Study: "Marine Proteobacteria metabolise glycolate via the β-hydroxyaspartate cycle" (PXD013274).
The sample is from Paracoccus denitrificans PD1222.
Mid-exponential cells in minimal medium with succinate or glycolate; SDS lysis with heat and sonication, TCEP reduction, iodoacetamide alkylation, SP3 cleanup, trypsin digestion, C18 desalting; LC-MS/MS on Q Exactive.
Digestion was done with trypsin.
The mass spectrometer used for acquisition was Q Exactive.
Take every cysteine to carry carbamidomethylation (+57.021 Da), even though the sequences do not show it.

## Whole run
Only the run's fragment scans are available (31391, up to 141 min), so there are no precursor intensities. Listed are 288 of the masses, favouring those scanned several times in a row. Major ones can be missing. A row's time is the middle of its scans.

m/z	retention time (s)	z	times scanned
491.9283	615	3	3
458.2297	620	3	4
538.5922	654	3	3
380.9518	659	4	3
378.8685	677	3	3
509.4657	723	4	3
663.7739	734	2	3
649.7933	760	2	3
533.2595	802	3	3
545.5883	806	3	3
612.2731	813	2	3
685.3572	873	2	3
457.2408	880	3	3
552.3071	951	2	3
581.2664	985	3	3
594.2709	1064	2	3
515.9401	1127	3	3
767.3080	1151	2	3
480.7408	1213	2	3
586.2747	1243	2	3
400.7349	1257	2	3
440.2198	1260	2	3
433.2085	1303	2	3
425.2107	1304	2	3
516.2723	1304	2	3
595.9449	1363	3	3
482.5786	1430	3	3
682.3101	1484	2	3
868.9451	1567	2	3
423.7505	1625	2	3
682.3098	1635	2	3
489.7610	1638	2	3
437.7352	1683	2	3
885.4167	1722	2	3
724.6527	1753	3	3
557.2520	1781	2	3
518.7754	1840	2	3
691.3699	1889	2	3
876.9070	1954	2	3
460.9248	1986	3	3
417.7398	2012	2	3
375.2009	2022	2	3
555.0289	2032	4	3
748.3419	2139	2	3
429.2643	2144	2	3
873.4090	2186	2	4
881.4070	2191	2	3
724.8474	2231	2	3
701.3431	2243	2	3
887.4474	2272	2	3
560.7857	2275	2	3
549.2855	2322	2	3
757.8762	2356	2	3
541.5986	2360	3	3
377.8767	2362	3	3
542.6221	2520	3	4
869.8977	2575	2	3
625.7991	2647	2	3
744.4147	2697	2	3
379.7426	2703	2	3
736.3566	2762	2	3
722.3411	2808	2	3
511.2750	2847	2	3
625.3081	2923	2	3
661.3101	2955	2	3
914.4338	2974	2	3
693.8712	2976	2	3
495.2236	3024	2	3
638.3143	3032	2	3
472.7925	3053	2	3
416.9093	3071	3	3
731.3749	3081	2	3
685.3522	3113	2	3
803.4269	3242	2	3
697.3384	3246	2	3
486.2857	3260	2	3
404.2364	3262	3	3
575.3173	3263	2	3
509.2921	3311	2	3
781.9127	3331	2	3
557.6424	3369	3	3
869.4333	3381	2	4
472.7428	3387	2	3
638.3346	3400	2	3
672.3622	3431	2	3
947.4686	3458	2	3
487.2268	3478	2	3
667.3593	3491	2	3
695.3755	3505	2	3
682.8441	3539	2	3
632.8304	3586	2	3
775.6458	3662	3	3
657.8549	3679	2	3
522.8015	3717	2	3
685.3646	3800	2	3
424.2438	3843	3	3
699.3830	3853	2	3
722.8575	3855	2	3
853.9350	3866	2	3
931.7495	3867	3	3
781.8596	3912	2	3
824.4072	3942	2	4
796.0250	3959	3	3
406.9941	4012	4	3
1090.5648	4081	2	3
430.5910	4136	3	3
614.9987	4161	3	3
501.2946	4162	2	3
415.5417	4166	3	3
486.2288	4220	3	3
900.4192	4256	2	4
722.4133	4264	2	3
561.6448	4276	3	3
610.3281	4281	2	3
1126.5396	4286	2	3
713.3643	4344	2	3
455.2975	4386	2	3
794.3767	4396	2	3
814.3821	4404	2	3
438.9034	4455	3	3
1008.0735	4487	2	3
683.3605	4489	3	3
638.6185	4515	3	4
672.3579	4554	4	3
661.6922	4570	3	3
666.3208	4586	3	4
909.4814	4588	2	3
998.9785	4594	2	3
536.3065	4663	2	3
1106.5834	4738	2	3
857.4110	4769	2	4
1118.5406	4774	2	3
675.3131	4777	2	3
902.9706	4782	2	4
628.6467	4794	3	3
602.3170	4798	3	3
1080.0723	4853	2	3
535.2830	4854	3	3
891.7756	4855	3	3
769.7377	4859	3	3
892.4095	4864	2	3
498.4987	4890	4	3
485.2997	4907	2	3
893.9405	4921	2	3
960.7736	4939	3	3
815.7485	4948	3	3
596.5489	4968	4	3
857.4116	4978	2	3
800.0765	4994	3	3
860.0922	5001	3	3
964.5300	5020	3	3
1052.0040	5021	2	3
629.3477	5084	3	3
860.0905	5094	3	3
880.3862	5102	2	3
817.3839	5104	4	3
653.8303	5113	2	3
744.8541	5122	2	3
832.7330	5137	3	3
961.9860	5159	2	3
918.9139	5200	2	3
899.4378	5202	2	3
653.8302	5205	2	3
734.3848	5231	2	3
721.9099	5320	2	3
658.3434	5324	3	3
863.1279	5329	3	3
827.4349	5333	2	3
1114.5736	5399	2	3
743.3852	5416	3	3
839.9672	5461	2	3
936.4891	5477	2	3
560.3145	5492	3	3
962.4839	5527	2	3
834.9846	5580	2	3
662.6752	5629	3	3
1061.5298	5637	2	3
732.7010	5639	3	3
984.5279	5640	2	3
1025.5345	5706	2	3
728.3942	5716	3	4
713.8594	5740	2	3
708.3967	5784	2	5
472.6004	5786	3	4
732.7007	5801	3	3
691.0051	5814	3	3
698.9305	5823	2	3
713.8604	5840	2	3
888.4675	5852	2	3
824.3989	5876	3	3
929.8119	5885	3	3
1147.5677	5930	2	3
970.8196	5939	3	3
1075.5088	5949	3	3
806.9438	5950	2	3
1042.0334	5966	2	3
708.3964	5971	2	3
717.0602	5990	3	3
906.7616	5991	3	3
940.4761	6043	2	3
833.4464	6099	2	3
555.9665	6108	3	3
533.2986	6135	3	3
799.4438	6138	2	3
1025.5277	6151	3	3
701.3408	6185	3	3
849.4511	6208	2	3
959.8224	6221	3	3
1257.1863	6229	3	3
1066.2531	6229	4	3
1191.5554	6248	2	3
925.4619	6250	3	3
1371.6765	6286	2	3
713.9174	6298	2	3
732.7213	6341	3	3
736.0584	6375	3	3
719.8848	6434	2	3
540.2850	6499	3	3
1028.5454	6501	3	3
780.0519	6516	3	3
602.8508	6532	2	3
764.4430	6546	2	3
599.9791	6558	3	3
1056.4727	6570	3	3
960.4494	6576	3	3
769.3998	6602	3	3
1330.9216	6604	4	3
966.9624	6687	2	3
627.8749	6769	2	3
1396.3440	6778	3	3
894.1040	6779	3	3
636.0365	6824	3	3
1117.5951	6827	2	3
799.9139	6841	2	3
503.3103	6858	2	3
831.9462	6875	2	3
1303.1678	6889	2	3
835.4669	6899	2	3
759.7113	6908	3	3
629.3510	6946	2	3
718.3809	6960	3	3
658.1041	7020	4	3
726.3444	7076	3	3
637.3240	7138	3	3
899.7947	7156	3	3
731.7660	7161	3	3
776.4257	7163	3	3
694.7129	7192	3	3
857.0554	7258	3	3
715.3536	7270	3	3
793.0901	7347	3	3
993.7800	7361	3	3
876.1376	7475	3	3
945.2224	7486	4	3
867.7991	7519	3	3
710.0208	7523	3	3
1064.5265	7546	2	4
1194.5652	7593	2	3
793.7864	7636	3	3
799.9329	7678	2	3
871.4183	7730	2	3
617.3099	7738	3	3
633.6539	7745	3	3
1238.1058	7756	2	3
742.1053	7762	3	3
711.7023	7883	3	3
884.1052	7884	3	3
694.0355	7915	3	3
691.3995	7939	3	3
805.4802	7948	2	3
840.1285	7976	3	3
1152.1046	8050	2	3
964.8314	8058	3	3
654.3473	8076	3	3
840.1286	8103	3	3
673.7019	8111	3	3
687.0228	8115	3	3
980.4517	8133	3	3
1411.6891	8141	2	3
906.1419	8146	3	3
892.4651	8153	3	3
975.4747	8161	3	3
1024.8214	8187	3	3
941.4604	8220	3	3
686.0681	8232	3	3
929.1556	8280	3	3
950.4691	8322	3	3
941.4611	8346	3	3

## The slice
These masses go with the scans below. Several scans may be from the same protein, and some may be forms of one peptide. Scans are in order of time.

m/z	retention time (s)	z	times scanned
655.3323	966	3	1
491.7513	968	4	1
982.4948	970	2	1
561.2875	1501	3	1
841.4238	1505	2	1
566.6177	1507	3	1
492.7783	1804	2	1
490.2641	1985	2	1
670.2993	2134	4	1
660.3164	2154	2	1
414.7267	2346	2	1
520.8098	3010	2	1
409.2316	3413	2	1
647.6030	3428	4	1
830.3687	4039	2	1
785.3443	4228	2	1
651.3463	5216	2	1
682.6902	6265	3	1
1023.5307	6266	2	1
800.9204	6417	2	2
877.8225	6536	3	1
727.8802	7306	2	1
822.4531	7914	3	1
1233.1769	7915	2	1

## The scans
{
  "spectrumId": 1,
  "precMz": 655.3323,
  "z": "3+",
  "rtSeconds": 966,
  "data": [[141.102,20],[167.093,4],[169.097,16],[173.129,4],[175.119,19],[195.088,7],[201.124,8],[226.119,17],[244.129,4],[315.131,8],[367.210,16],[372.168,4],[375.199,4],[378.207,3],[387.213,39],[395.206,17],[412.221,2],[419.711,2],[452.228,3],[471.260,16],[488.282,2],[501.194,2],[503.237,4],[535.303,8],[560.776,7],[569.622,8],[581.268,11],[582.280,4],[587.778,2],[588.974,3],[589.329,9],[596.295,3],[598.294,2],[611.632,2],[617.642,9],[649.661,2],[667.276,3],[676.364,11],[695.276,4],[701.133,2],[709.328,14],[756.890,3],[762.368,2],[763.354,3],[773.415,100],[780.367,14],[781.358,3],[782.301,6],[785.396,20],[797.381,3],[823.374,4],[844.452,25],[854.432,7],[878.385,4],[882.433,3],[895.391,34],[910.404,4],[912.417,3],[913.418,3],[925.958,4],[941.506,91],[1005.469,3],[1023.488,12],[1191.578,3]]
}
Annotation: 175.119 = y1 +R; 375.199 = y3 +AE; 488.282 = y4 +I; 589.329 = y5 +T; 676.364 = y6 +S; 773.415 = y7 +P; 387.213 = y7++; 844.452 = y8 +A; 941.506 = y9 +P; 471.260 = y9++; 535.303 = y10++ +K; 756.890 = y14++; 785.396 = y15++ +G; 569.622 = y16+++ +H; 882.433 = y17++ +G; 925.958 = y18++ +S; 617.642 = y18+++; 201.124 = b2 +IS; 395.206 = b4 +GH; 452.228 = b5 +G; 581.268 = b6 +E; 709.328 = b7 +Q; 780.367 = b8 +A; 895.391 = b9 +D; 1023.488 = b10 +K; 560.776 = b11++ +P; 1191.578 = b12 +A; 596.295 = b12++; 378.207 = y7-H2O++; 1005.469 = b10-H2O; 503.237 = b10-H2O++; 587.778 = b12-NH3++; 173.129 = a2; 367.210 = a4; 649.661 = p-NH3+++; 141.102 = internal PA-CO; 167.093 = internal GH-CO; 169.097 = internal PA; 195.088 = internal GH; 244.129 = internal DK; 315.131 = internal GEQ; 412.221 = internal ADKP
Proposed peptide: ISGHGEQADKPAPSTIAER [firm, 99%]

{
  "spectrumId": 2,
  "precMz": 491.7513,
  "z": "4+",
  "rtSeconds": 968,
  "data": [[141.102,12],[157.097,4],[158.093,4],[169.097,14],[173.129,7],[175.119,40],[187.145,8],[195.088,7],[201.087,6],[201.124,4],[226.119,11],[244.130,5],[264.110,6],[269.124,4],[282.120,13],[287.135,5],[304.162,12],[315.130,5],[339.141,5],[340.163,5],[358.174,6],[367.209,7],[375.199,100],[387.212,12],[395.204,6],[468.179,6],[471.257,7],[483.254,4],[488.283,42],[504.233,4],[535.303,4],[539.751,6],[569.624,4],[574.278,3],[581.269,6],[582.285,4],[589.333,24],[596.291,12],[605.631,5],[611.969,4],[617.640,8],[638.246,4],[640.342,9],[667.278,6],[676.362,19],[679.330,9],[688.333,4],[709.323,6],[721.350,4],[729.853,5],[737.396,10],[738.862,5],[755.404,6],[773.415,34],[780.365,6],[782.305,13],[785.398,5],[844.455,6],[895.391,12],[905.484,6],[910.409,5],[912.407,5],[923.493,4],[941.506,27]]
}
The same neutral mass as scan 1, at another charge and at about the same time. Recurring here: scan 1's y7++, y8, y9, y9++, y10++, y15++, y16+++ and y18+++.
Annotation: 175.119 = y1 +R; 304.162 = y2 +E; 375.199 = y3 +A; 488.283 = y4 +I; 589.333 = y5 +T; 676.362 = y6 +S; 773.415 = y7 +P; 387.212 = y7++; 844.455 = y8 +A; 941.506 = y9 +P; 471.257 = y9++; 535.303 = y10++ +K; 785.398 = y15++; 569.624 = y16+++ +H; 617.640 = y18+++ +SG; 201.124 = b2 +IS; 395.204 = b4 +GH; 581.269 = b6 +GE; 709.323 = b7 +Q; 780.365 = b8 +A; 895.391 = b9 +D; 596.291 = b12++ +KPA; 688.333 = b14++ +PS; 738.862 = b15++ +T; 158.093 = y1-NH3; 287.135 = y2-NH3; 358.174 = y3-NH3; 755.404 = y7-H2O; 923.493 = y9-H2O; 679.330 = b14-H2O++; 729.853 = b15-H2O++; 173.129 = a2; 367.209 = a4; 141.102 = internal PA-CO; 169.097 = internal PA; 195.088 = internal GH; 201.087 = internal AE; 244.130 = internal DK; 264.110 = internal SGH-H2O; 282.120 = internal SGH; 315.130 = internal GEQ; 339.141 = internal SGHG
Proposed peptide: ISGHGEQADKPAPSTIAER [firm, 99%]

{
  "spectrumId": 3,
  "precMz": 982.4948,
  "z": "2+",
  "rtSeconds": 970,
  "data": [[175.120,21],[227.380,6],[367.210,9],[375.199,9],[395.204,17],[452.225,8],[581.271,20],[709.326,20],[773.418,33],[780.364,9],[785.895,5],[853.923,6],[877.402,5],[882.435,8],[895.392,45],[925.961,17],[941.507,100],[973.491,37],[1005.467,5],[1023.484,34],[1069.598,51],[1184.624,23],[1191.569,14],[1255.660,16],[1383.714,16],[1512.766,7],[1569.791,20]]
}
The same neutral mass as scan 1, at another charge and at about the same time. Recurring here: scan 1's b10, b12, y1, y3, y7, y9, y17++ and y18++.
Annotation: 175.120 = y1 +R; 375.199 = y3 +AE; 773.418 = y7; 941.507 = y9 +PA; 1069.598 = y10 +K; 1184.624 = y11 +D; 1255.660 = y12 +A; 1383.714 = y13 +Q; 1512.766 = y14 +E; 1569.791 = y15 +G; 853.923 = y16++ +H; 882.435 = y17++ +G; 925.961 = y18++ +S; 395.204 = b4; 452.225 = b5 +G; 581.271 = b6 +E; 709.326 = b7 +Q; 780.364 = b8 +A; 895.392 = b9 +D; 1023.484 = b10 +K; 1191.569 = b12 +PA; 1005.467 = b10-H2O; 367.210 = a4; 973.491 = p-H2O++
Proposed peptide: ISGHGEQADKPAPSTIAER [firm, 99%]

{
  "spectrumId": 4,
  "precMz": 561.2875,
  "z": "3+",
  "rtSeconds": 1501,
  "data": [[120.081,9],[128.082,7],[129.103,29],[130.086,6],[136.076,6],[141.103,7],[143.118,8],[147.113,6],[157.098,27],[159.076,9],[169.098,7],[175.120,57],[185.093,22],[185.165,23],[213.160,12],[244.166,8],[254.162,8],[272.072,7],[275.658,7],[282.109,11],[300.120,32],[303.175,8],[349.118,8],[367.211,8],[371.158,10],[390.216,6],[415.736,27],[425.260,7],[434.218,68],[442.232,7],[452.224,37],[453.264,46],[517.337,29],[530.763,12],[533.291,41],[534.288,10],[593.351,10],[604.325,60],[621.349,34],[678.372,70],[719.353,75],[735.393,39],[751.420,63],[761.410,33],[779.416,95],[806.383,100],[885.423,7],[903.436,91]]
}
Annotation: 175.120 = y1 +R; 303.175 = y2 +Q; 434.218 = y3 +M; 533.291 = y4 +V; 604.325 = y5 +A; 719.353 = y6 +D; 806.383 = y7 +S; 903.436 = y8 +P; 452.224 = y8++; 254.162 = b2 +RP; 453.264 = b4 +QA; 275.658 = b5++ +P; 621.349 = b6 +A; 678.372 = b7 +G; 779.416 = b8 +T; 390.216 = b8++; 885.423 = y8-H2O; 761.410 = b8-H2O; 530.763 = b11-H2O++; 425.260 = a4; 593.351 = a6; 751.420 = a8; 141.103 = internal AP-CO; 157.098 = internal PS-CO; 159.076 = internal GT; 169.098 = internal AP; 185.093 = internal PS; 282.109 = internal PSD-H2O; 300.120 = internal PSD; 371.158 = internal PSDA
Proposed peptide: RPQAPAGTPSDAVMQR [firm, 99%]

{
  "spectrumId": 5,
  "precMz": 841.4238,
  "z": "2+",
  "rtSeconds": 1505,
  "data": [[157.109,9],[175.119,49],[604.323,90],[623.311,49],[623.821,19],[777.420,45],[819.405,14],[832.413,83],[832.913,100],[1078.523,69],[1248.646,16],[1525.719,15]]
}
Annotation: 175.119 = y1 +R; 604.323 = y5; 1525.719 = y15; 1078.523 = b11; 1248.646 = b13 +AV; 157.109 = y1-H2O; 832.413 = p-H2O++; 832.913 = p-NH3++
Proposed peptide: RPQAPAGTPSDAVMQR [good, 90%]

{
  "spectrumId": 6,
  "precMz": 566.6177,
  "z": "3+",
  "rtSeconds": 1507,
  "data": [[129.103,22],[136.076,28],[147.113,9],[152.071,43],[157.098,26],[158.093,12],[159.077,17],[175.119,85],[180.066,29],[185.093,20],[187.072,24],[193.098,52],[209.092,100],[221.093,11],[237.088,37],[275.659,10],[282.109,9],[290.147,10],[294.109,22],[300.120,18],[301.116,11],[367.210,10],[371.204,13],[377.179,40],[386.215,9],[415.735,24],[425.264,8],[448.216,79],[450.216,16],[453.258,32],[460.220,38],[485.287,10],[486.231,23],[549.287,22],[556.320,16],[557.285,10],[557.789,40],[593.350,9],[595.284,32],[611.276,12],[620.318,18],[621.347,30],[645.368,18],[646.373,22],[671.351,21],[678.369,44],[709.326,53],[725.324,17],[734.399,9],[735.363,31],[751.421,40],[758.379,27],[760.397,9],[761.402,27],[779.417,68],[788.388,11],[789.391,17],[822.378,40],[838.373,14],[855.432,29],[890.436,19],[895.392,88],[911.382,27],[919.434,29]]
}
Against scan 4, the neutral mass is about 15.99 Da heavier. Recurring here: that scan's b4, b5++, b6, b7, b8 and y1. Shifted by that mass: scan 4's y3 to 450.216, y4 to 549.287, y5 to 620.318, y7 to 822.378, y8 to 919.434.
Annotation: 175.119 = y1 +R; 450.216 = y3 +M[Oxidation]Q; 549.287 = y4 +V; 620.318 = y5 +A; 822.378 = y7 +SD; 919.434 = y8 +P; 460.220 = y8++; 453.258 = b4; 275.659 = b5++ +P; 621.347 = b6 +A; 678.369 = b7 +G; 779.417 = b8 +T; 158.093 = y1-NH3; 386.215 = y3-CH4SO; 485.287 = y4-CH4SO; 556.320 = y5-CH4SO; 671.351 = y6-CH4SO; 758.379 = y7-CH4SO; 855.432 = y8-CH4SO; 761.402 = b8-H2O; 425.264 = a4; 593.350 = a6; 751.421 = a8; 282.109 = internal PSD-H2O; 300.120 = internal PSD
Proposed peptide: RPQAPAGTPSDAVM[Oxidation]QR [firm, 99%]

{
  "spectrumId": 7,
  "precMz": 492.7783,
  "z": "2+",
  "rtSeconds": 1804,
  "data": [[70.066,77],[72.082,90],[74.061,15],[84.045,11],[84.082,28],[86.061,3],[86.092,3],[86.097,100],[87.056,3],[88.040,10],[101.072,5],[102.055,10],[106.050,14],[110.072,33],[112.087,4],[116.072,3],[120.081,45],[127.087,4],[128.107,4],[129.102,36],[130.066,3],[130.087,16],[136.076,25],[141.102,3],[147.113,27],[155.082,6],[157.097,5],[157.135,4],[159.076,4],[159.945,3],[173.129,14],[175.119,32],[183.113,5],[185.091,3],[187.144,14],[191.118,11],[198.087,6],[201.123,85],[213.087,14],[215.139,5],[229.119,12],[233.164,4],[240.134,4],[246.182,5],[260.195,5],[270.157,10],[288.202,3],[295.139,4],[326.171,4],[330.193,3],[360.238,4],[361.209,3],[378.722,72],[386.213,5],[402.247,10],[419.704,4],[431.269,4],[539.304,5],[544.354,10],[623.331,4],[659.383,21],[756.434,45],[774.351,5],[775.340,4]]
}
Annotation: 175.119 = y1 +R; 360.238 = y3 +GK; 431.269 = y4 +A; 544.354 = y5 +L; 659.383 = y6 +D; 330.193 = y6++; 756.434 = y7 +P; 378.722 = y7++; 229.119 = b2 +DI; 326.171 = b3 +P; 88.040 = a1; 201.123 = a2; 185.091 = internal PD-CO; 213.087 = internal PD; 70.066 = imm. P; 84.082 = imm. K-NH3; 86.097 = imm. L/I; 112.087 = imm. R-NH3
Proposed peptide: DIPDLAGKR [firm, 99%]

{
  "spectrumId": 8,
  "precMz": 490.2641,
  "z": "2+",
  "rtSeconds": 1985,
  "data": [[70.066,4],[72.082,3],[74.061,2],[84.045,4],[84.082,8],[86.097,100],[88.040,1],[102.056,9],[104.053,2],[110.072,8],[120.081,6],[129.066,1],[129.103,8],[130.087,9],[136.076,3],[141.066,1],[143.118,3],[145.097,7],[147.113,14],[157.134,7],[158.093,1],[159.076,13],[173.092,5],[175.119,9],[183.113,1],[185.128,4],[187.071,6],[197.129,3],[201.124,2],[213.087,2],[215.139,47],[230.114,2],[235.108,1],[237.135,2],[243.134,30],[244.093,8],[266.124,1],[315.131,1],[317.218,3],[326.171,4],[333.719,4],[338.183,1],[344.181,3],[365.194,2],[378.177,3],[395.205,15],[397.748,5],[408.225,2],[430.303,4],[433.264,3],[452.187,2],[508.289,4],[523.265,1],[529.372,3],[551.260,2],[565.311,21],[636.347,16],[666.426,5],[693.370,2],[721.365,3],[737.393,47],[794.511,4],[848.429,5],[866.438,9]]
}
Annotation: 175.119 = y1 +R; 338.183 = y2 +Y; 395.205 = y3 +G; 508.289 = y4 +I; 565.311 = y5 +G; 636.347 = y6 +A; 737.393 = y7 +T; 866.438 = y8 +E; 243.134 = b2 +LE; 344.181 = b3 +T; 158.093 = y1-NH3; 378.177 = y3-NH3; 848.429 = y8-H2O; 326.171 = b3-H2O; 215.139 = a2; 129.066 = internal AG; 145.097 = internal TA-CO; 173.092 = internal TA; 230.114 = internal TAG; 74.061 = imm. T; 84.045 = imm. E-H2O; 86.097 = imm. L/I; 102.056 = imm. E; 136.076 = imm. Y
Proposed peptide: LETAGIGYR [firm, 99%]
Likely also present: DAGAHVLGLK [z=2] - 147.113 = y1; 187.071 = b2; 244.093 = b3; 315.131 = b4; 317.218 = y3; 430.303 = y4; 452.187 = b5; 529.372 = y5; 551.260 = b6; 721.365 = b8

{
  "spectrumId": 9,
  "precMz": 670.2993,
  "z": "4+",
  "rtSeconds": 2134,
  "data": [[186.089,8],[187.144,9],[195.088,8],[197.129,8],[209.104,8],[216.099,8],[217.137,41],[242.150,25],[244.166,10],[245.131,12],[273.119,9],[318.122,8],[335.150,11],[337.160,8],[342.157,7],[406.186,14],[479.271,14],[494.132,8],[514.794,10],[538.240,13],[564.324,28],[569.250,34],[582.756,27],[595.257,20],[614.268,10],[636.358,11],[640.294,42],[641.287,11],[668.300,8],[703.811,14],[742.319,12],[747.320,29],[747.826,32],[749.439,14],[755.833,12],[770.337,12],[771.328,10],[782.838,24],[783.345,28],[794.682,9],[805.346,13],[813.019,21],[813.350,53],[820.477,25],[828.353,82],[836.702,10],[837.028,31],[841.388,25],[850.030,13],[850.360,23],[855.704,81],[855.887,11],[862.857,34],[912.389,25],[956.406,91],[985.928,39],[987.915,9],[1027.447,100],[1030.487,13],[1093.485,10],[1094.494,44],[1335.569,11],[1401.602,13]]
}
Annotation: 335.150 = y2 +CR; 406.186 = y3 +A; 569.250 = y4 +Y; 640.294 = y5 +A; 771.328 = y6 +M; 828.353 = y7 +G; 956.406 = y8 +Q; 1027.447 = y9 +A; 582.756 = y10++ +H; 1335.569 = y12 +GN; 703.811 = y13++ +A; 747.320 = y14++ +S; 782.838 = y15++ +A; 862.857 = y16++ +C; 912.389 = y17++ +V; 985.928 = y18++ +F; 813.019 = y23+++; 836.702 = y24+++ +A; 855.704 = y25+++ +G; 242.150 = b3 +IGA; 318.122 = y2-NH3; 186.089 = internal QG; 195.088 = internal GH; 209.104 = internal HA; 216.099 = internal SQ; 273.119 = internal GSQ; 337.160 = internal HAQ; 342.157 = internal GHF; 747.826 = y14++ iso1; 783.345 = y15++ iso1; 813.350 = y23+++ iso1
Proposed peptide: IGAGSQGHFVCASAGNHAQGMAYACR [firm, 99%]

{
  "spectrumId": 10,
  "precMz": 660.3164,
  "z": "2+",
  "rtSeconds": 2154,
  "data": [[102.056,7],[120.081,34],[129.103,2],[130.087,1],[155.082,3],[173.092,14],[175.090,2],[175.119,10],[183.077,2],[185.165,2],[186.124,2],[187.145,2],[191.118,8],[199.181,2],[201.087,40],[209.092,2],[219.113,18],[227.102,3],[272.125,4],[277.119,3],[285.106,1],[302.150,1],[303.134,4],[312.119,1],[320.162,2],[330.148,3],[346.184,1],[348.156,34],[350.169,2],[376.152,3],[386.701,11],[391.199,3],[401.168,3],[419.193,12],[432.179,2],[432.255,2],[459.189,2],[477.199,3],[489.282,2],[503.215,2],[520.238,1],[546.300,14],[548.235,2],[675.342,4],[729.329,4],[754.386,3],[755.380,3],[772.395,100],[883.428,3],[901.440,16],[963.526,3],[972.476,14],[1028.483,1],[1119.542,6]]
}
Annotation: 175.119 = y1 +R; 432.255 = y4 +GSL; 489.282 = y5 +G; 546.300 = y6 +G; 675.342 = y7 +E; 772.395 = y8 +P; 386.701 = y8++; 901.440 = y9 +E; 972.476 = y10 +A; 1119.542 = y11 +F; 201.087 = b2 +AE; 348.156 = b3 +F; 419.193 = b4 +A; 548.235 = b5 +E; 754.386 = y8-H2O; 883.428 = y9-H2O; 183.077 = b2-H2O; 330.148 = b3-H2O; 173.092 = a2; 320.162 = a3; 391.199 = a4; 520.238 = a5; 191.118 = internal FA-CO; 209.092 = internal EP-H2O; 219.113 = internal FA; 227.102 = internal EP; 277.119 = internal EF; 477.199 = internal EFAE; 102.056 = imm. E; 120.081 = imm. F
Proposed peptide: AEFAEPEGGGSLR [firm, 99%]

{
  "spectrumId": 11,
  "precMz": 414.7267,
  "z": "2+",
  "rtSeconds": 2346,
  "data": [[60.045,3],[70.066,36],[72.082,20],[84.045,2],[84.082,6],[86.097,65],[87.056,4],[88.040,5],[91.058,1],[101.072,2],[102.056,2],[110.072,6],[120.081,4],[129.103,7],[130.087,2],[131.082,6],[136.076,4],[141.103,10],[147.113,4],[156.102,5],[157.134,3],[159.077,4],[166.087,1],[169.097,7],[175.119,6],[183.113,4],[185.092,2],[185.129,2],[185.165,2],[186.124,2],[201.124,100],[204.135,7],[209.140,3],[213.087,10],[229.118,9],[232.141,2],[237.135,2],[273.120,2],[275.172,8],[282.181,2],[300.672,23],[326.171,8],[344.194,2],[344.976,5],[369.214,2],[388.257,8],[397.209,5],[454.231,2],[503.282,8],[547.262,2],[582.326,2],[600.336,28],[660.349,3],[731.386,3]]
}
Relative to scan 7, this peptide measures about 156.10 Da lighter. Recurring here: scan 7's b2 and b3. Shifted by that mass: scan 7's y3 to 204.135 (y2 here), y4 to 275.172 (y3 here), y5 to 388.257 (y4 here), y6 to 503.282 (y5 here), y7 to 600.336 (y6 here).
Annotation: 147.113 = y1 +K; 204.135 = y2 +G; 275.172 = y3 +A; 388.257 = y4 +L; 503.282 = y5 +D; 600.336 = y6 +P; 300.672 = y6++; 229.118 = b2 +DI; 326.171 = b3 +P; 129.103 = y1-H2O; 130.087 = y1-NH3; 186.124 = y2-H2O; 582.326 = y6-H2O; 88.040 = a1; 201.124 = a2; 157.134 = internal LA-CO; 185.092 = internal PD-CO; 185.129 = internal LA; 213.087 = internal PD; 397.209 = internal PDLA; 454.231 = internal PDLAG; 70.066 = imm. P; 84.082 = imm. K-NH3; 86.097 = imm. L/I
Proposed peptide: DIPDLAGK [firm, 99%]

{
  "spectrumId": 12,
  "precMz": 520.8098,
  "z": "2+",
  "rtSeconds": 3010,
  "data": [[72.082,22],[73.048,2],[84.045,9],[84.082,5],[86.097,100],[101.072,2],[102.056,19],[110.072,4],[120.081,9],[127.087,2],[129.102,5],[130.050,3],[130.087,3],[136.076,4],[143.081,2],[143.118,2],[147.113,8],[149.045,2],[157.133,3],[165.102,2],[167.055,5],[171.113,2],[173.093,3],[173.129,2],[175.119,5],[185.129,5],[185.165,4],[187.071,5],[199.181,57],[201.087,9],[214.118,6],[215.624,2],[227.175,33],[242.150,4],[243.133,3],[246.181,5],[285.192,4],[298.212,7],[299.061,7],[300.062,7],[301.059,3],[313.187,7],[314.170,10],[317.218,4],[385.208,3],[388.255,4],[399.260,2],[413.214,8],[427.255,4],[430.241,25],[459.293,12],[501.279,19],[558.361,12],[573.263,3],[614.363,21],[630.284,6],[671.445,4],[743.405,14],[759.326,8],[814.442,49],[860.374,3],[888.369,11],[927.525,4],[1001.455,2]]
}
Annotation: 175.119 = y1 +R; 430.241 = y4 +PGT; 501.279 = y5 +A; 614.363 = y6 +L; 743.405 = y7 +E; 814.442 = y8 +A; 927.525 = y9 +L; 227.175 = b2 +LL; 298.212 = b3 +A; 427.255 = b4 +E; 413.214 = y4-NH3; 199.181 = a2; 399.260 = a4; 157.133 = internal LA-CO; 173.093 = internal AE-CO; 185.129 = internal LA; 201.087 = internal AE; 243.133 = internal EL; 314.170 = internal LAE; 385.208 = internal AELA; 84.045 = imm. E-H2O; 86.097 = imm. L/I; 102.056 = imm. E
Proposed peptide: LLAELAPGTR [firm, 99%]
Likely also present: ERESAGEELVAAAVK [z=3] - 147.113 = y1; 246.181 = y2; 317.218 = y3; 388.255 = y4; 459.293 = y5; 558.361 = y6; 573.263 = b5; 630.284 = b6; 671.445 = y7; 759.326 = b7; 888.369 = b8; 1001.455 = b9

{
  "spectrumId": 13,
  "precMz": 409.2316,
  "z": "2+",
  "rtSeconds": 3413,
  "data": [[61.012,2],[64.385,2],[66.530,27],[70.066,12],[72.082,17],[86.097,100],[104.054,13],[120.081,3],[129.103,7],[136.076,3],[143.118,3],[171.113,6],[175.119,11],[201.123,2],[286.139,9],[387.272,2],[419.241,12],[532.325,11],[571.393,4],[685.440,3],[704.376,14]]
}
Annotation: 175.119 = y1 +R; 419.241 = y3 +PF; 532.325 = y4 +L; 704.376 = y6 +GD; 171.113 = b2 +IG; 286.139 = b3 +D; 143.118 = a2; 70.066 = imm. P; 86.097 = imm. L/I; 120.081 = imm. F
Proposed peptide: IGDLPFR [firm, 99%]

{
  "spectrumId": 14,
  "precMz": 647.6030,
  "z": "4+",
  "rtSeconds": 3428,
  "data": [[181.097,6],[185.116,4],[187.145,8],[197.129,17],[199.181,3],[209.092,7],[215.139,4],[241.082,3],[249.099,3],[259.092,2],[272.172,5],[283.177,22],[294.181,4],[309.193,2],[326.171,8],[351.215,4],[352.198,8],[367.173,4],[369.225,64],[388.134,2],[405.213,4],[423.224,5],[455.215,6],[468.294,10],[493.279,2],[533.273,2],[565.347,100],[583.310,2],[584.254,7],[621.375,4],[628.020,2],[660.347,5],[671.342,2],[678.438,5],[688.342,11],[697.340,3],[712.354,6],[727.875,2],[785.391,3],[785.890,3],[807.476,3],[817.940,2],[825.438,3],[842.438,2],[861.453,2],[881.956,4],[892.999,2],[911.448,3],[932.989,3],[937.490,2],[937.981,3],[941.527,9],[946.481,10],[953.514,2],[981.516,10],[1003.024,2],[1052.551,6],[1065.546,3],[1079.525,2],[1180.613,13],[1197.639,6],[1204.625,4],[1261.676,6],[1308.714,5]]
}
Annotation: 272.172 = y2 +PR; 369.225 = y3 +P; 185.116 = y3++; 468.294 = y4 +V; 565.347 = y5 +P; 283.177 = y5++; 807.476 = y7 +EL; 1261.676 = y11; 892.999 = y16++; 941.527 = y17++ +P; 628.020 = y17+++; 351.215 = y3-H2O; 352.198 = y3-NH3; 209.092 = b2-H2O; 423.224 = b4-H2O; 688.342 = b6-H2O; 785.391 = b7-H2O; 981.516 = b9-H2O; 1052.551 = b10-H2O; 1180.613 = b11-H2O; 1308.714 = b12-H2O; 881.956 = b16-H2O++; 946.481 = b17-H2O++; 1003.024 = b18-H2O++; 187.145 = internal LT-CO; 197.129 = internal PV; 215.139 = internal LT; 241.082 = internal EE-H2O; 259.092 = internal EE; 294.181 = internal PPV; 326.171 = internal PVE; 367.173 = internal TQH; 388.134 = internal EEE; 455.215 = internal PVEE; 493.279 = internal PPVAQ; 584.254 = internal PVEEE; 621.375 = internal PPVAQK; 697.340 = internal PVEEEL
Proposed peptide: EPLTQHPPVAQKPVEEELPVPPR [good, 90%]

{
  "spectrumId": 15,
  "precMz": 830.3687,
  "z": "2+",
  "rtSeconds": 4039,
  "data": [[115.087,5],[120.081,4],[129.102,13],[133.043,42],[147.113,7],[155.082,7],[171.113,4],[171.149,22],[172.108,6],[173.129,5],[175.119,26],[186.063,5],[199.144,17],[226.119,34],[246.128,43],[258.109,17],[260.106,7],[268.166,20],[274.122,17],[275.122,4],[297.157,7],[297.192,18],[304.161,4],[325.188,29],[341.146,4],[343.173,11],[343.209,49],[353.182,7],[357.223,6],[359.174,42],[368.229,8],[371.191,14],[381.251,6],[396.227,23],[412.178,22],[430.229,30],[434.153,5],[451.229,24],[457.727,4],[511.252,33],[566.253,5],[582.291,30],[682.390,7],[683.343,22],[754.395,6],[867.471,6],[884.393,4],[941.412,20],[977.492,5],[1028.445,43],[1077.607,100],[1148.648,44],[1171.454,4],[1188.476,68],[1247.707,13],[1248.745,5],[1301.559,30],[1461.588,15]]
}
Annotation: 175.119 = y1 +R; 304.161 = y2 +E; 451.229 = y3 +F; 566.253 = y4 +D; 884.393 = y7 +GNF; 941.412 = y8 +G; 1028.445 = y9 +S; 1188.476 = y10 +C; 1301.559 = y11 +I; 1461.588 = y12 +C; 199.144 = b2 +VV; 359.174 = b3 +C; 1171.454 = y10-NH3; 171.149 = a2; 434.153 = internal CIC; 120.081 = imm. F; 133.043 = imm. C(cam)
Proposed peptide: VVCICSGGNFDFER [firm, 99%]
Likely also present: ADPGAVAPILAPAGDPAR [z=2] - 341.146 = b4; 343.209 = y3; 511.252 = b6; 582.291 = b7; 683.343 = y7; 867.471 = y9; 1077.607 = y11; 1148.648 = y12; 1247.707 = y13

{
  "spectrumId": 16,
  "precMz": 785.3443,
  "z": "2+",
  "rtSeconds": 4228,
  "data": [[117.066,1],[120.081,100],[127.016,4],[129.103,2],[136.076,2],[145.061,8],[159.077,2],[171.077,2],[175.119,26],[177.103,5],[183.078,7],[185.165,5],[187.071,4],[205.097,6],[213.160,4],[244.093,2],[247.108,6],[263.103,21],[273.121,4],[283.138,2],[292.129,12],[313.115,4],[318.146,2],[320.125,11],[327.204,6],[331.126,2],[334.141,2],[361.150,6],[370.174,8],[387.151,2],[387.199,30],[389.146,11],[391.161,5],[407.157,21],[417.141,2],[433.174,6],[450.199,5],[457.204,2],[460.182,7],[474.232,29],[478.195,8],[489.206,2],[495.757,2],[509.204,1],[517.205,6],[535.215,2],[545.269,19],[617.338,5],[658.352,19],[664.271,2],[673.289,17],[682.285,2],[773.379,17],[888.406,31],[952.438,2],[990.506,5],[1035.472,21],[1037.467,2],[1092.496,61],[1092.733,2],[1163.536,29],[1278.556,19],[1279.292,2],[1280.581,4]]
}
Annotation: 175.119 = y1 +R; 387.199 = y3 +PD; 474.232 = y4 +S; 545.269 = y5 +A; 658.352 = y6 +L; 773.379 = y7 +D; 888.406 = y8 +D; 1035.472 = y9 +F; 1092.496 = y10 +G; 1163.536 = y11 +A; 1278.556 = y12 +D; 145.061 = b2 +SG; 292.129 = b3 +F; 407.157 = b4 +D; 478.195 = b5 +A; 535.215 = b6 +G; 682.285 = b7 +F; 273.121 = y2-NH3; 370.174 = y3-NH3; 457.204 = y4-NH3; 389.146 = b4-H2O; 460.182 = b5-H2O; 517.205 = b6-H2O; 664.271 = b7-H2O; 117.066 = a2; 450.199 = a5; 159.077 = internal AS; 177.103 = internal GF-CO; 187.071 = internal DA; 205.097 = internal GF; 244.093 = internal DAG; 263.103 = internal FD; 320.125 = internal GFD; 334.141 = internal FDA; 391.161 = internal GFDA; 120.081 = imm. F
Proposed peptide: SGFDAGFDDLASPDR [firm, 99%]

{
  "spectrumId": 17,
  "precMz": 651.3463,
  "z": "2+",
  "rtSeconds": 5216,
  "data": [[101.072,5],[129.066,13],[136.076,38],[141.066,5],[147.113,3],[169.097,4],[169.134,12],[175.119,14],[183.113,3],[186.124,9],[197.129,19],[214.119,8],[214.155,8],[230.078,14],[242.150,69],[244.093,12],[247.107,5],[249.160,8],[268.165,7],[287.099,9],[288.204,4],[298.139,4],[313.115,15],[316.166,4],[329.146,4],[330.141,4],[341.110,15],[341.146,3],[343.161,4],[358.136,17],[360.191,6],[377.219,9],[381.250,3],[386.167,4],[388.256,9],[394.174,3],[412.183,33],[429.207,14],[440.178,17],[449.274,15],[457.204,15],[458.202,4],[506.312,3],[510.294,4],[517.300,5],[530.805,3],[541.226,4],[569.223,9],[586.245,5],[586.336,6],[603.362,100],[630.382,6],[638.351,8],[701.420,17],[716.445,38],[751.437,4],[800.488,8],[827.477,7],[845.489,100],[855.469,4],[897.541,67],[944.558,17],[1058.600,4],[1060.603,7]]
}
Annotation: 175.119 = y1 +R; 288.204 = y2 +L; 506.312 = y4 +AF; 603.362 = y5 +P; 716.445 = y6 +I; 845.489 = y7 +E; 944.558 = y8 +V; 1058.600 = y9 +N; 129.066 = b2 +AG; 244.093 = b3 +D; 358.136 = b4 +N; 457.204 = b5 +V; 586.245 = b6 +E; 586.336 = y5-NH3; 827.477 = y7-H2O; 341.110 = b4-NH3; 440.178 = b5-NH3; 569.223 = b6-NH3; 101.072 = a2; 330.141 = a4; 429.207 = a5; 169.097 = internal PA; 186.124 = internal NV-CO; 214.119 = internal NV; 230.078 = internal DN; 287.099 = internal GDN; 316.166 = internal PAF; 329.146 = internal DNV; 343.161 = internal NVE; 386.167 = internal GDNV
Proposed peptide: AGDNVEIPAFLR [firm, 99%]
Likely also present: GALYPVALEGALK [z=2] - 147.113 = y1; 242.150 = b3; 388.256 = y4; 517.300 = y5; 630.382 = y6; 701.420 = y7; 800.488 = y8; 897.541 = y9; 1060.603 = y10

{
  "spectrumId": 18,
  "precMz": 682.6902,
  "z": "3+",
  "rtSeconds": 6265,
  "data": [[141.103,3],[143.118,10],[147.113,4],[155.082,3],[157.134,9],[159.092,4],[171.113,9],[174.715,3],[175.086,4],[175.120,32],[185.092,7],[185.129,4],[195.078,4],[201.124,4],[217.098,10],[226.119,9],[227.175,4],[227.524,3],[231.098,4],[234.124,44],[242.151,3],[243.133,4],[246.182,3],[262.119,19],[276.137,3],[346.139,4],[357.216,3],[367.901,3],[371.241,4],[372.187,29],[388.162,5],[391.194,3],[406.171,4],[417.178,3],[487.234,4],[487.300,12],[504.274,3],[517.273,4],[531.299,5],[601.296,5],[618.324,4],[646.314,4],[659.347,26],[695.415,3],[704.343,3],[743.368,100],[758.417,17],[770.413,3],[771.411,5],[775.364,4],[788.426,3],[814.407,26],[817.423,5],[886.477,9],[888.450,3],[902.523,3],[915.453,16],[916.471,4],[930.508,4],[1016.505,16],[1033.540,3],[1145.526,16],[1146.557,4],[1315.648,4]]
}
Annotation: 175.120 = y1 +R; 517.273 = y4 +NLD; 646.314 = y5 +E; 743.368 = y6 +P; 372.187 = y6++; 814.407 = y7 +A; 915.453 = y8 +T; 1016.505 = y9 +T; 1145.526 = y10 +E; 1315.648 = y12 +GI; 771.411 = y14++ +LI; 262.119 = b2 +NF; 406.171 = b4 +GS; 618.324 = b6 +VL; 788.426 = b8 +IG; 388.162 = b4-H2O; 487.234 = b5-H2O; 601.296 = b6-NH3; 770.413 = b8-H2O; 234.124 = a2; 143.118 = internal IG-CO; 171.113 = internal IG; 227.175 = internal LI; 231.098 = internal ET; 243.133 = internal IE; 357.216 = internal GSVL; 391.194 = internal FGSV
Proposed peptide: NFGSVLIGIETTAPENLDR [firm, 99%]
Likely also present: ENDQSAWALFQVGDAAVAR [z=3] - 487.300 = y5; 659.347 = y7; 758.417 = y8; 886.477 = y9; 1033.540 = y10

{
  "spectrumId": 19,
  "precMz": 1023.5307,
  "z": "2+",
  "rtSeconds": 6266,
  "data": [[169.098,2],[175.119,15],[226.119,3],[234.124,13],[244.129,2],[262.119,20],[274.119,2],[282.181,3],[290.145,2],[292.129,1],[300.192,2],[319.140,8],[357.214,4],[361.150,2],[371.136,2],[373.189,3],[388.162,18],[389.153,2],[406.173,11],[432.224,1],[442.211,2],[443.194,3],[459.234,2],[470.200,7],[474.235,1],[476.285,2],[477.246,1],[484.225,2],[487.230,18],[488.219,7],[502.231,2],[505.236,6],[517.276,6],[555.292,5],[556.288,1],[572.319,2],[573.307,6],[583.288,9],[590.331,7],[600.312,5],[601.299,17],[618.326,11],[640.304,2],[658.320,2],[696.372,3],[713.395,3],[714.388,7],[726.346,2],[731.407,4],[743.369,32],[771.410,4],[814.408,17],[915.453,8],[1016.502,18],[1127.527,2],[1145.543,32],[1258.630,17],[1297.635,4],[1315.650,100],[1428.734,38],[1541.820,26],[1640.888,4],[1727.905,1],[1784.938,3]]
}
Same neutral mass as scan 18, in a different charge state and at about the same time. Shared peaks include scan 18's y4, y6, y7, y8, y9, y10, y12 and y14++.
Annotation: 175.119 = y1 +R; 290.145 = y2 +D; 517.276 = y4 +NL; 743.369 = y6 +PE; 814.408 = y7 +A; 915.453 = y8 +T; 1016.502 = y9 +T; 1145.543 = y10 +E; 1258.630 = y11 +I; 1315.650 = y12 +G; 1428.734 = y13 +I; 1541.820 = y14 +L; 771.410 = y14++; 1640.888 = y15 +V; 1727.905 = y16 +S; 1784.938 = y17 +G; 262.119 = b2 +NF; 319.140 = b3 +G; 406.173 = b4 +S; 505.236 = b5 +V; 618.326 = b6 +L; 731.407 = b7 +I; 726.346 = y6-NH3; 1127.527 = y10-H2O; 1297.635 = y12-H2O; 388.162 = b4-H2O; 487.230 = b5-H2O; 488.219 = b5-NH3; 600.312 = b6-H2O; 601.299 = b6-NH3; 713.395 = b7-H2O; 714.388 = b7-NH3; 234.124 = a2; 477.246 = a5; 590.331 = a6; 169.098 = internal AP; 226.119 = internal GSV-H2O; 244.129 = internal GSV; 274.119 = internal FGS-H2O; 282.181 = internal SVL-H2O; 292.129 = internal FGS; 300.192 = internal SVL; 357.214 = internal GSVL
Proposed peptide: NFGSVLIGIETTAPENLDR [firm, 99%]

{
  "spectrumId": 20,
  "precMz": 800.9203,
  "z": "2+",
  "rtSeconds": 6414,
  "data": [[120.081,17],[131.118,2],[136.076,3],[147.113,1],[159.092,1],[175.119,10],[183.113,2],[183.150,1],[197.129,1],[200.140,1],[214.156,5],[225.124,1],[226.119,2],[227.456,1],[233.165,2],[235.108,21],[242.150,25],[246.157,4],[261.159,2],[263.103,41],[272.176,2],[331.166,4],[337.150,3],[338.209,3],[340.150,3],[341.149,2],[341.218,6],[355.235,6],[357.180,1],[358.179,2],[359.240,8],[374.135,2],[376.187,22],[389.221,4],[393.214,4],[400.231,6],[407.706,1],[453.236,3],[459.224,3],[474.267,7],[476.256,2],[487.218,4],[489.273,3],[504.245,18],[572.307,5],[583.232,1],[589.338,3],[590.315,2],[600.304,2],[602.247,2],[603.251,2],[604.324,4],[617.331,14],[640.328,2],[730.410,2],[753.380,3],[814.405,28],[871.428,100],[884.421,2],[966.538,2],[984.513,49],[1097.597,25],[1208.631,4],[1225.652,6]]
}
Annotation: 175.119 = y1 +R; 246.157 = y2 +A; 359.240 = y3 +I; 474.267 = y4 +D; 814.405 = y7 +PQD; 407.706 = y7++; 871.428 = y8 +G; 984.513 = y9 +L; 1097.597 = y10 +L; 1225.652 = y11 +Q; 263.103 = b2 +DF; 376.187 = b3 +L; 504.245 = b4 +Q; 617.331 = b5 +L; 730.410 = b6 +L; 1208.631 = y11-NH3; 604.324 = y11-H2O++; 358.179 = b3-H2O; 487.218 = b4-NH3; 600.304 = b5-NH3; 235.108 = a2; 589.338 = a5; 214.156 = internal LQ-CO; 226.119 = internal PQ; 233.165 = internal FL-CO; 242.150 = internal LQ; 261.159 = internal FL; 355.235 = internal LQL; 389.221 = internal FLQ; 120.081 = imm. F
Proposed peptide: DFLQLLGPQDDIAR [firm, 99%]

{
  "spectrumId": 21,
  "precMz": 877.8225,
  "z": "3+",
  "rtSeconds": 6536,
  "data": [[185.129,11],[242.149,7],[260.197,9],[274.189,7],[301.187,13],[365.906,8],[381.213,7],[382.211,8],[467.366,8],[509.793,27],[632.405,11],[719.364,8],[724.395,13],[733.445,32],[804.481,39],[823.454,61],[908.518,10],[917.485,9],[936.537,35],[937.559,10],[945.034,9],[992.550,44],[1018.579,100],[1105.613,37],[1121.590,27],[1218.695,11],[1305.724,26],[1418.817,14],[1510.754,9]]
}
Annotation: 1018.579 = y9; 509.793 = y9++; 1105.613 = y10 +S; 1218.695 = y11 +L; 1305.724 = y12 +S; 1418.817 = y13 +L; 945.034 = y19++; 381.213 = b4-H2O; 242.149 = internal QL
Proposed peptide: AVIDSGSLTGAAGLLSLSPPAIHSQLR [tentative, 60%]
Likely also present: ALPPSVETLVITSNSEGMATSSVVLK [z=3] - 185.129 = b2; 260.197 = y2; 733.445 = y7; 804.481 = y8; 992.550 = y10; 1121.590 = y11

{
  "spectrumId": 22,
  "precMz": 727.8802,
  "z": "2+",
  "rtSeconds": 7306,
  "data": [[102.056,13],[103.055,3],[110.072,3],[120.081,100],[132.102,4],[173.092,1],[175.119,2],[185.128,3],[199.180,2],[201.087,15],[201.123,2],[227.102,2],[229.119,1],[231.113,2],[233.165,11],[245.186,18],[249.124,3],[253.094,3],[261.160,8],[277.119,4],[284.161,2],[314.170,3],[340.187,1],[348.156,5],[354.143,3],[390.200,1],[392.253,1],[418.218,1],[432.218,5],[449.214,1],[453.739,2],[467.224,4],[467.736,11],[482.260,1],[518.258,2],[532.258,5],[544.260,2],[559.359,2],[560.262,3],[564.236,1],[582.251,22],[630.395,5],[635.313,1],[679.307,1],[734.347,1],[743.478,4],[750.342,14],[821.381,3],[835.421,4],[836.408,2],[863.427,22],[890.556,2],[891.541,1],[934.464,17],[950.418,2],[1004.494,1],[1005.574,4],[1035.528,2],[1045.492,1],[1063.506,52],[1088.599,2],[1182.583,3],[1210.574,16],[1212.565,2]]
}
Annotation: 132.102 = y1 +I; 245.186 = y2 +L; 392.253 = y3 +F; 229.119 = b2 +DI; 467.224 = b4 +TH; 582.251 = b5 +D; 679.307 = b6 +P; 750.342 = b7 +A; 863.427 = b8 +L; 432.218 = b8++; 934.464 = b9 +A; 467.736 = b9++; 1063.506 = b10 +E; 532.258 = b10++; 1210.574 = b11 +F; 449.214 = b4-H2O; 1045.492 = b10-H2O; 201.123 = a2; 1182.583 = a11; 173.092 = internal AE-CO; 185.128 = internal AL; 201.087 = internal AE; 233.165 = internal FL-CO; 249.124 = internal EF-CO; 253.094 = internal HD; 261.160 = internal FL; 277.119 = internal EF; 314.170 = internal LAE; 348.156 = internal AEF; 354.143 = internal THD; 390.200 = internal EFL; 482.260 = internal PALAE; 102.056 = imm. E; 110.072 = imm. H; 120.081 = imm. F
Proposed peptide: DITHDPALAEFLI [firm, 99%]

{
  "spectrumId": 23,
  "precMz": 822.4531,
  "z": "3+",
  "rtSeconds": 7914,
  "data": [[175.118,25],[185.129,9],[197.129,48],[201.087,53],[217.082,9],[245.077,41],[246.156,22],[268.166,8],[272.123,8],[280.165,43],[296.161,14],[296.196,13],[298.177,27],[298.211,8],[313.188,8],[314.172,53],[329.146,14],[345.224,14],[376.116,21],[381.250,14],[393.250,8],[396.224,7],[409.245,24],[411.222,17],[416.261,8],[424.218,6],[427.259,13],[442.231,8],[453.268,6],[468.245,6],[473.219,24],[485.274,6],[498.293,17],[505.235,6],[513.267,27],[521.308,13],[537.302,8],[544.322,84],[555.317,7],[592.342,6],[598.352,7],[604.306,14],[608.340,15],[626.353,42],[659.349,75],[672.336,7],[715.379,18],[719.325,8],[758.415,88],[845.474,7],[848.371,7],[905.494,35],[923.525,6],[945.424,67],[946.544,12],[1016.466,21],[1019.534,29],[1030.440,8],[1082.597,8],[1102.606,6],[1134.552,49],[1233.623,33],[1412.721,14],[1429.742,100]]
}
Annotation: 175.118 = y1 +R; 246.156 = y2 +A; 345.224 = y3 +V; 416.261 = y4 +A; 544.322 = y6 +GA; 659.349 = y7 +D; 758.415 = y8 +V; 905.494 = y9 +F; 1019.534 = y10 +N; 1134.552 = y11 +D; 1233.623 = y12 +V; 1429.742 = y14 +PV; 715.379 = y14++; 201.087 = b2 +EA; 314.172 = b3 +L; 427.259 = b4 +L; 498.293 = b5 +A; 555.317 = b6 +G; 626.353 = b7 +A; 923.525 = b10 +PVT; 1412.721 = y14-NH3; 296.161 = b3-H2O; 409.245 = b4-H2O; 537.302 = b6-H2O; 608.340 = b7-H2O; 185.129 = internal AL; 197.129 = internal PV; 268.166 = internal APV; 272.123 = internal VDG; 280.165 = internal PVT-H2O; 296.196 = internal PVV; 298.177 = internal PVT; 298.211 = internal ALL; 313.188 = internal LAGA; 329.146 = internal VDN; 411.222 = internal PVVD; 672.336 = internal PVVDNF
Proposed peptide: EALLAGAPVTLPVVDNFVDGAAVAR [firm, 99%]

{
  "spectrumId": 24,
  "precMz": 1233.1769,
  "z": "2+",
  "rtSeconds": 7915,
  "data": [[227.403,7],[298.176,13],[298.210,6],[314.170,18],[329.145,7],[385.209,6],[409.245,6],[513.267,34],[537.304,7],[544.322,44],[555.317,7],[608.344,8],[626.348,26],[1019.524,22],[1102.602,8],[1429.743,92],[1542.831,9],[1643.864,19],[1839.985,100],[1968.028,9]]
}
The same neutral mass as scan 23, at another charge and at about the same time. The peaks in common include that scan's b3, b6, b7, y6, y10 and y14.
Annotation: 544.322 = y6; 1019.524 = y10; 1429.743 = y14; 1542.831 = y15 +L; 1643.864 = y16 +T; 1839.985 = y18 +PV; 1968.028 = y20 +GA; 314.170 = b3 +EAL; 555.317 = b6 +LAG; 626.348 = b7 +A; 409.245 = b4-H2O; 537.304 = b6-H2O; 608.344 = b7-H2O; 298.176 = internal PVT; 298.210 = internal ALL; 329.145 = internal VDN
Proposed peptide: EALLAGAPVTLPVVDNFVDGAAVAR [good, 90%]

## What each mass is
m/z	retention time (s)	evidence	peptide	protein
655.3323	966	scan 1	ISGHGEQADKPAPSTIAER	ftsZ
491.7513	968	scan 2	ISGHGEQADKPAPSTIAER	ftsZ
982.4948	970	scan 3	ISGHGEQADKPAPSTIAER	ftsZ
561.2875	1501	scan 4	RPQAPAGTPSDAVMQR	ftsZ
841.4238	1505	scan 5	RPQAPAGTPSDAVMQR	ftsZ
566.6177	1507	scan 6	RPQAPAGTPSDAVM[Oxidation]QR	ftsZ
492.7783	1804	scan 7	DIPDLAGKR	ilvA
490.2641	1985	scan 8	LETAGIGYR	ilvA
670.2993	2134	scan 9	IGAGSQGHFVCASAGNHAQGMAYACR	ilvA
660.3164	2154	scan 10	AEFAEPEGGGSLR	ilvA
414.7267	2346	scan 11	DIPDLAGK	ilvA
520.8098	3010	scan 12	LLAELAPGTR	ilvA
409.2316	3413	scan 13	IGDLPFR	ilvA
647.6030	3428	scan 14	EPLTQHPPVAQKPVEEELPVPPR	ftsZ
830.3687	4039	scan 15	VVCICSGGNFDFER	ilvA
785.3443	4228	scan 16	SGFDAGFDDLASPDR	ftsZ
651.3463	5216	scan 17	AGDNVEIPAFLR	ftsZ
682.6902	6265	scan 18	NFGSVLIGIETTAPENLDR	ilvA
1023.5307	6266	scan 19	NFGSVLIGIETTAPENLDR	ilvA
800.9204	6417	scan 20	DFLQLLGPQDDIAR	ilvA
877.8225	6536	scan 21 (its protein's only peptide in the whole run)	AVIDSGSLTGAAGLLSLSPPAIHSQLR (uncertain)	HTH-type transcriptional regulator CbbR (A1B2P7), if the peptide is right (rests on one peptide)
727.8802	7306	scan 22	DITHDPALAEFLI	ilvA
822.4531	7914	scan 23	EALLAGAPVTLPVVDNFVDGAAVAR	ilvA
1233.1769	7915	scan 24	EALLAGAPVTLPVVDNFVDGAAVAR	ilvA

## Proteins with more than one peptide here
- Scans 1, 2, 3, 4, 5, 6, 14, 16 and 17: 5 peptides of Cell division protein FtsZ (ftsZ, A1BAK7). These scans cover residues 337-359, 425-440, 485-503 and 514-540 of its 544 residues.
- Scans 7, 8, 9, 10, 11, 12, 13, 15, 18, 19, 20, 22, 23 and 24: 12 peptides of L-threonine dehydratase (ilvA, A1AZB5). These scans cover residues 63-88, 192-246, 292-314, 345-358, 368-386 and 391-412 of its 412 residues.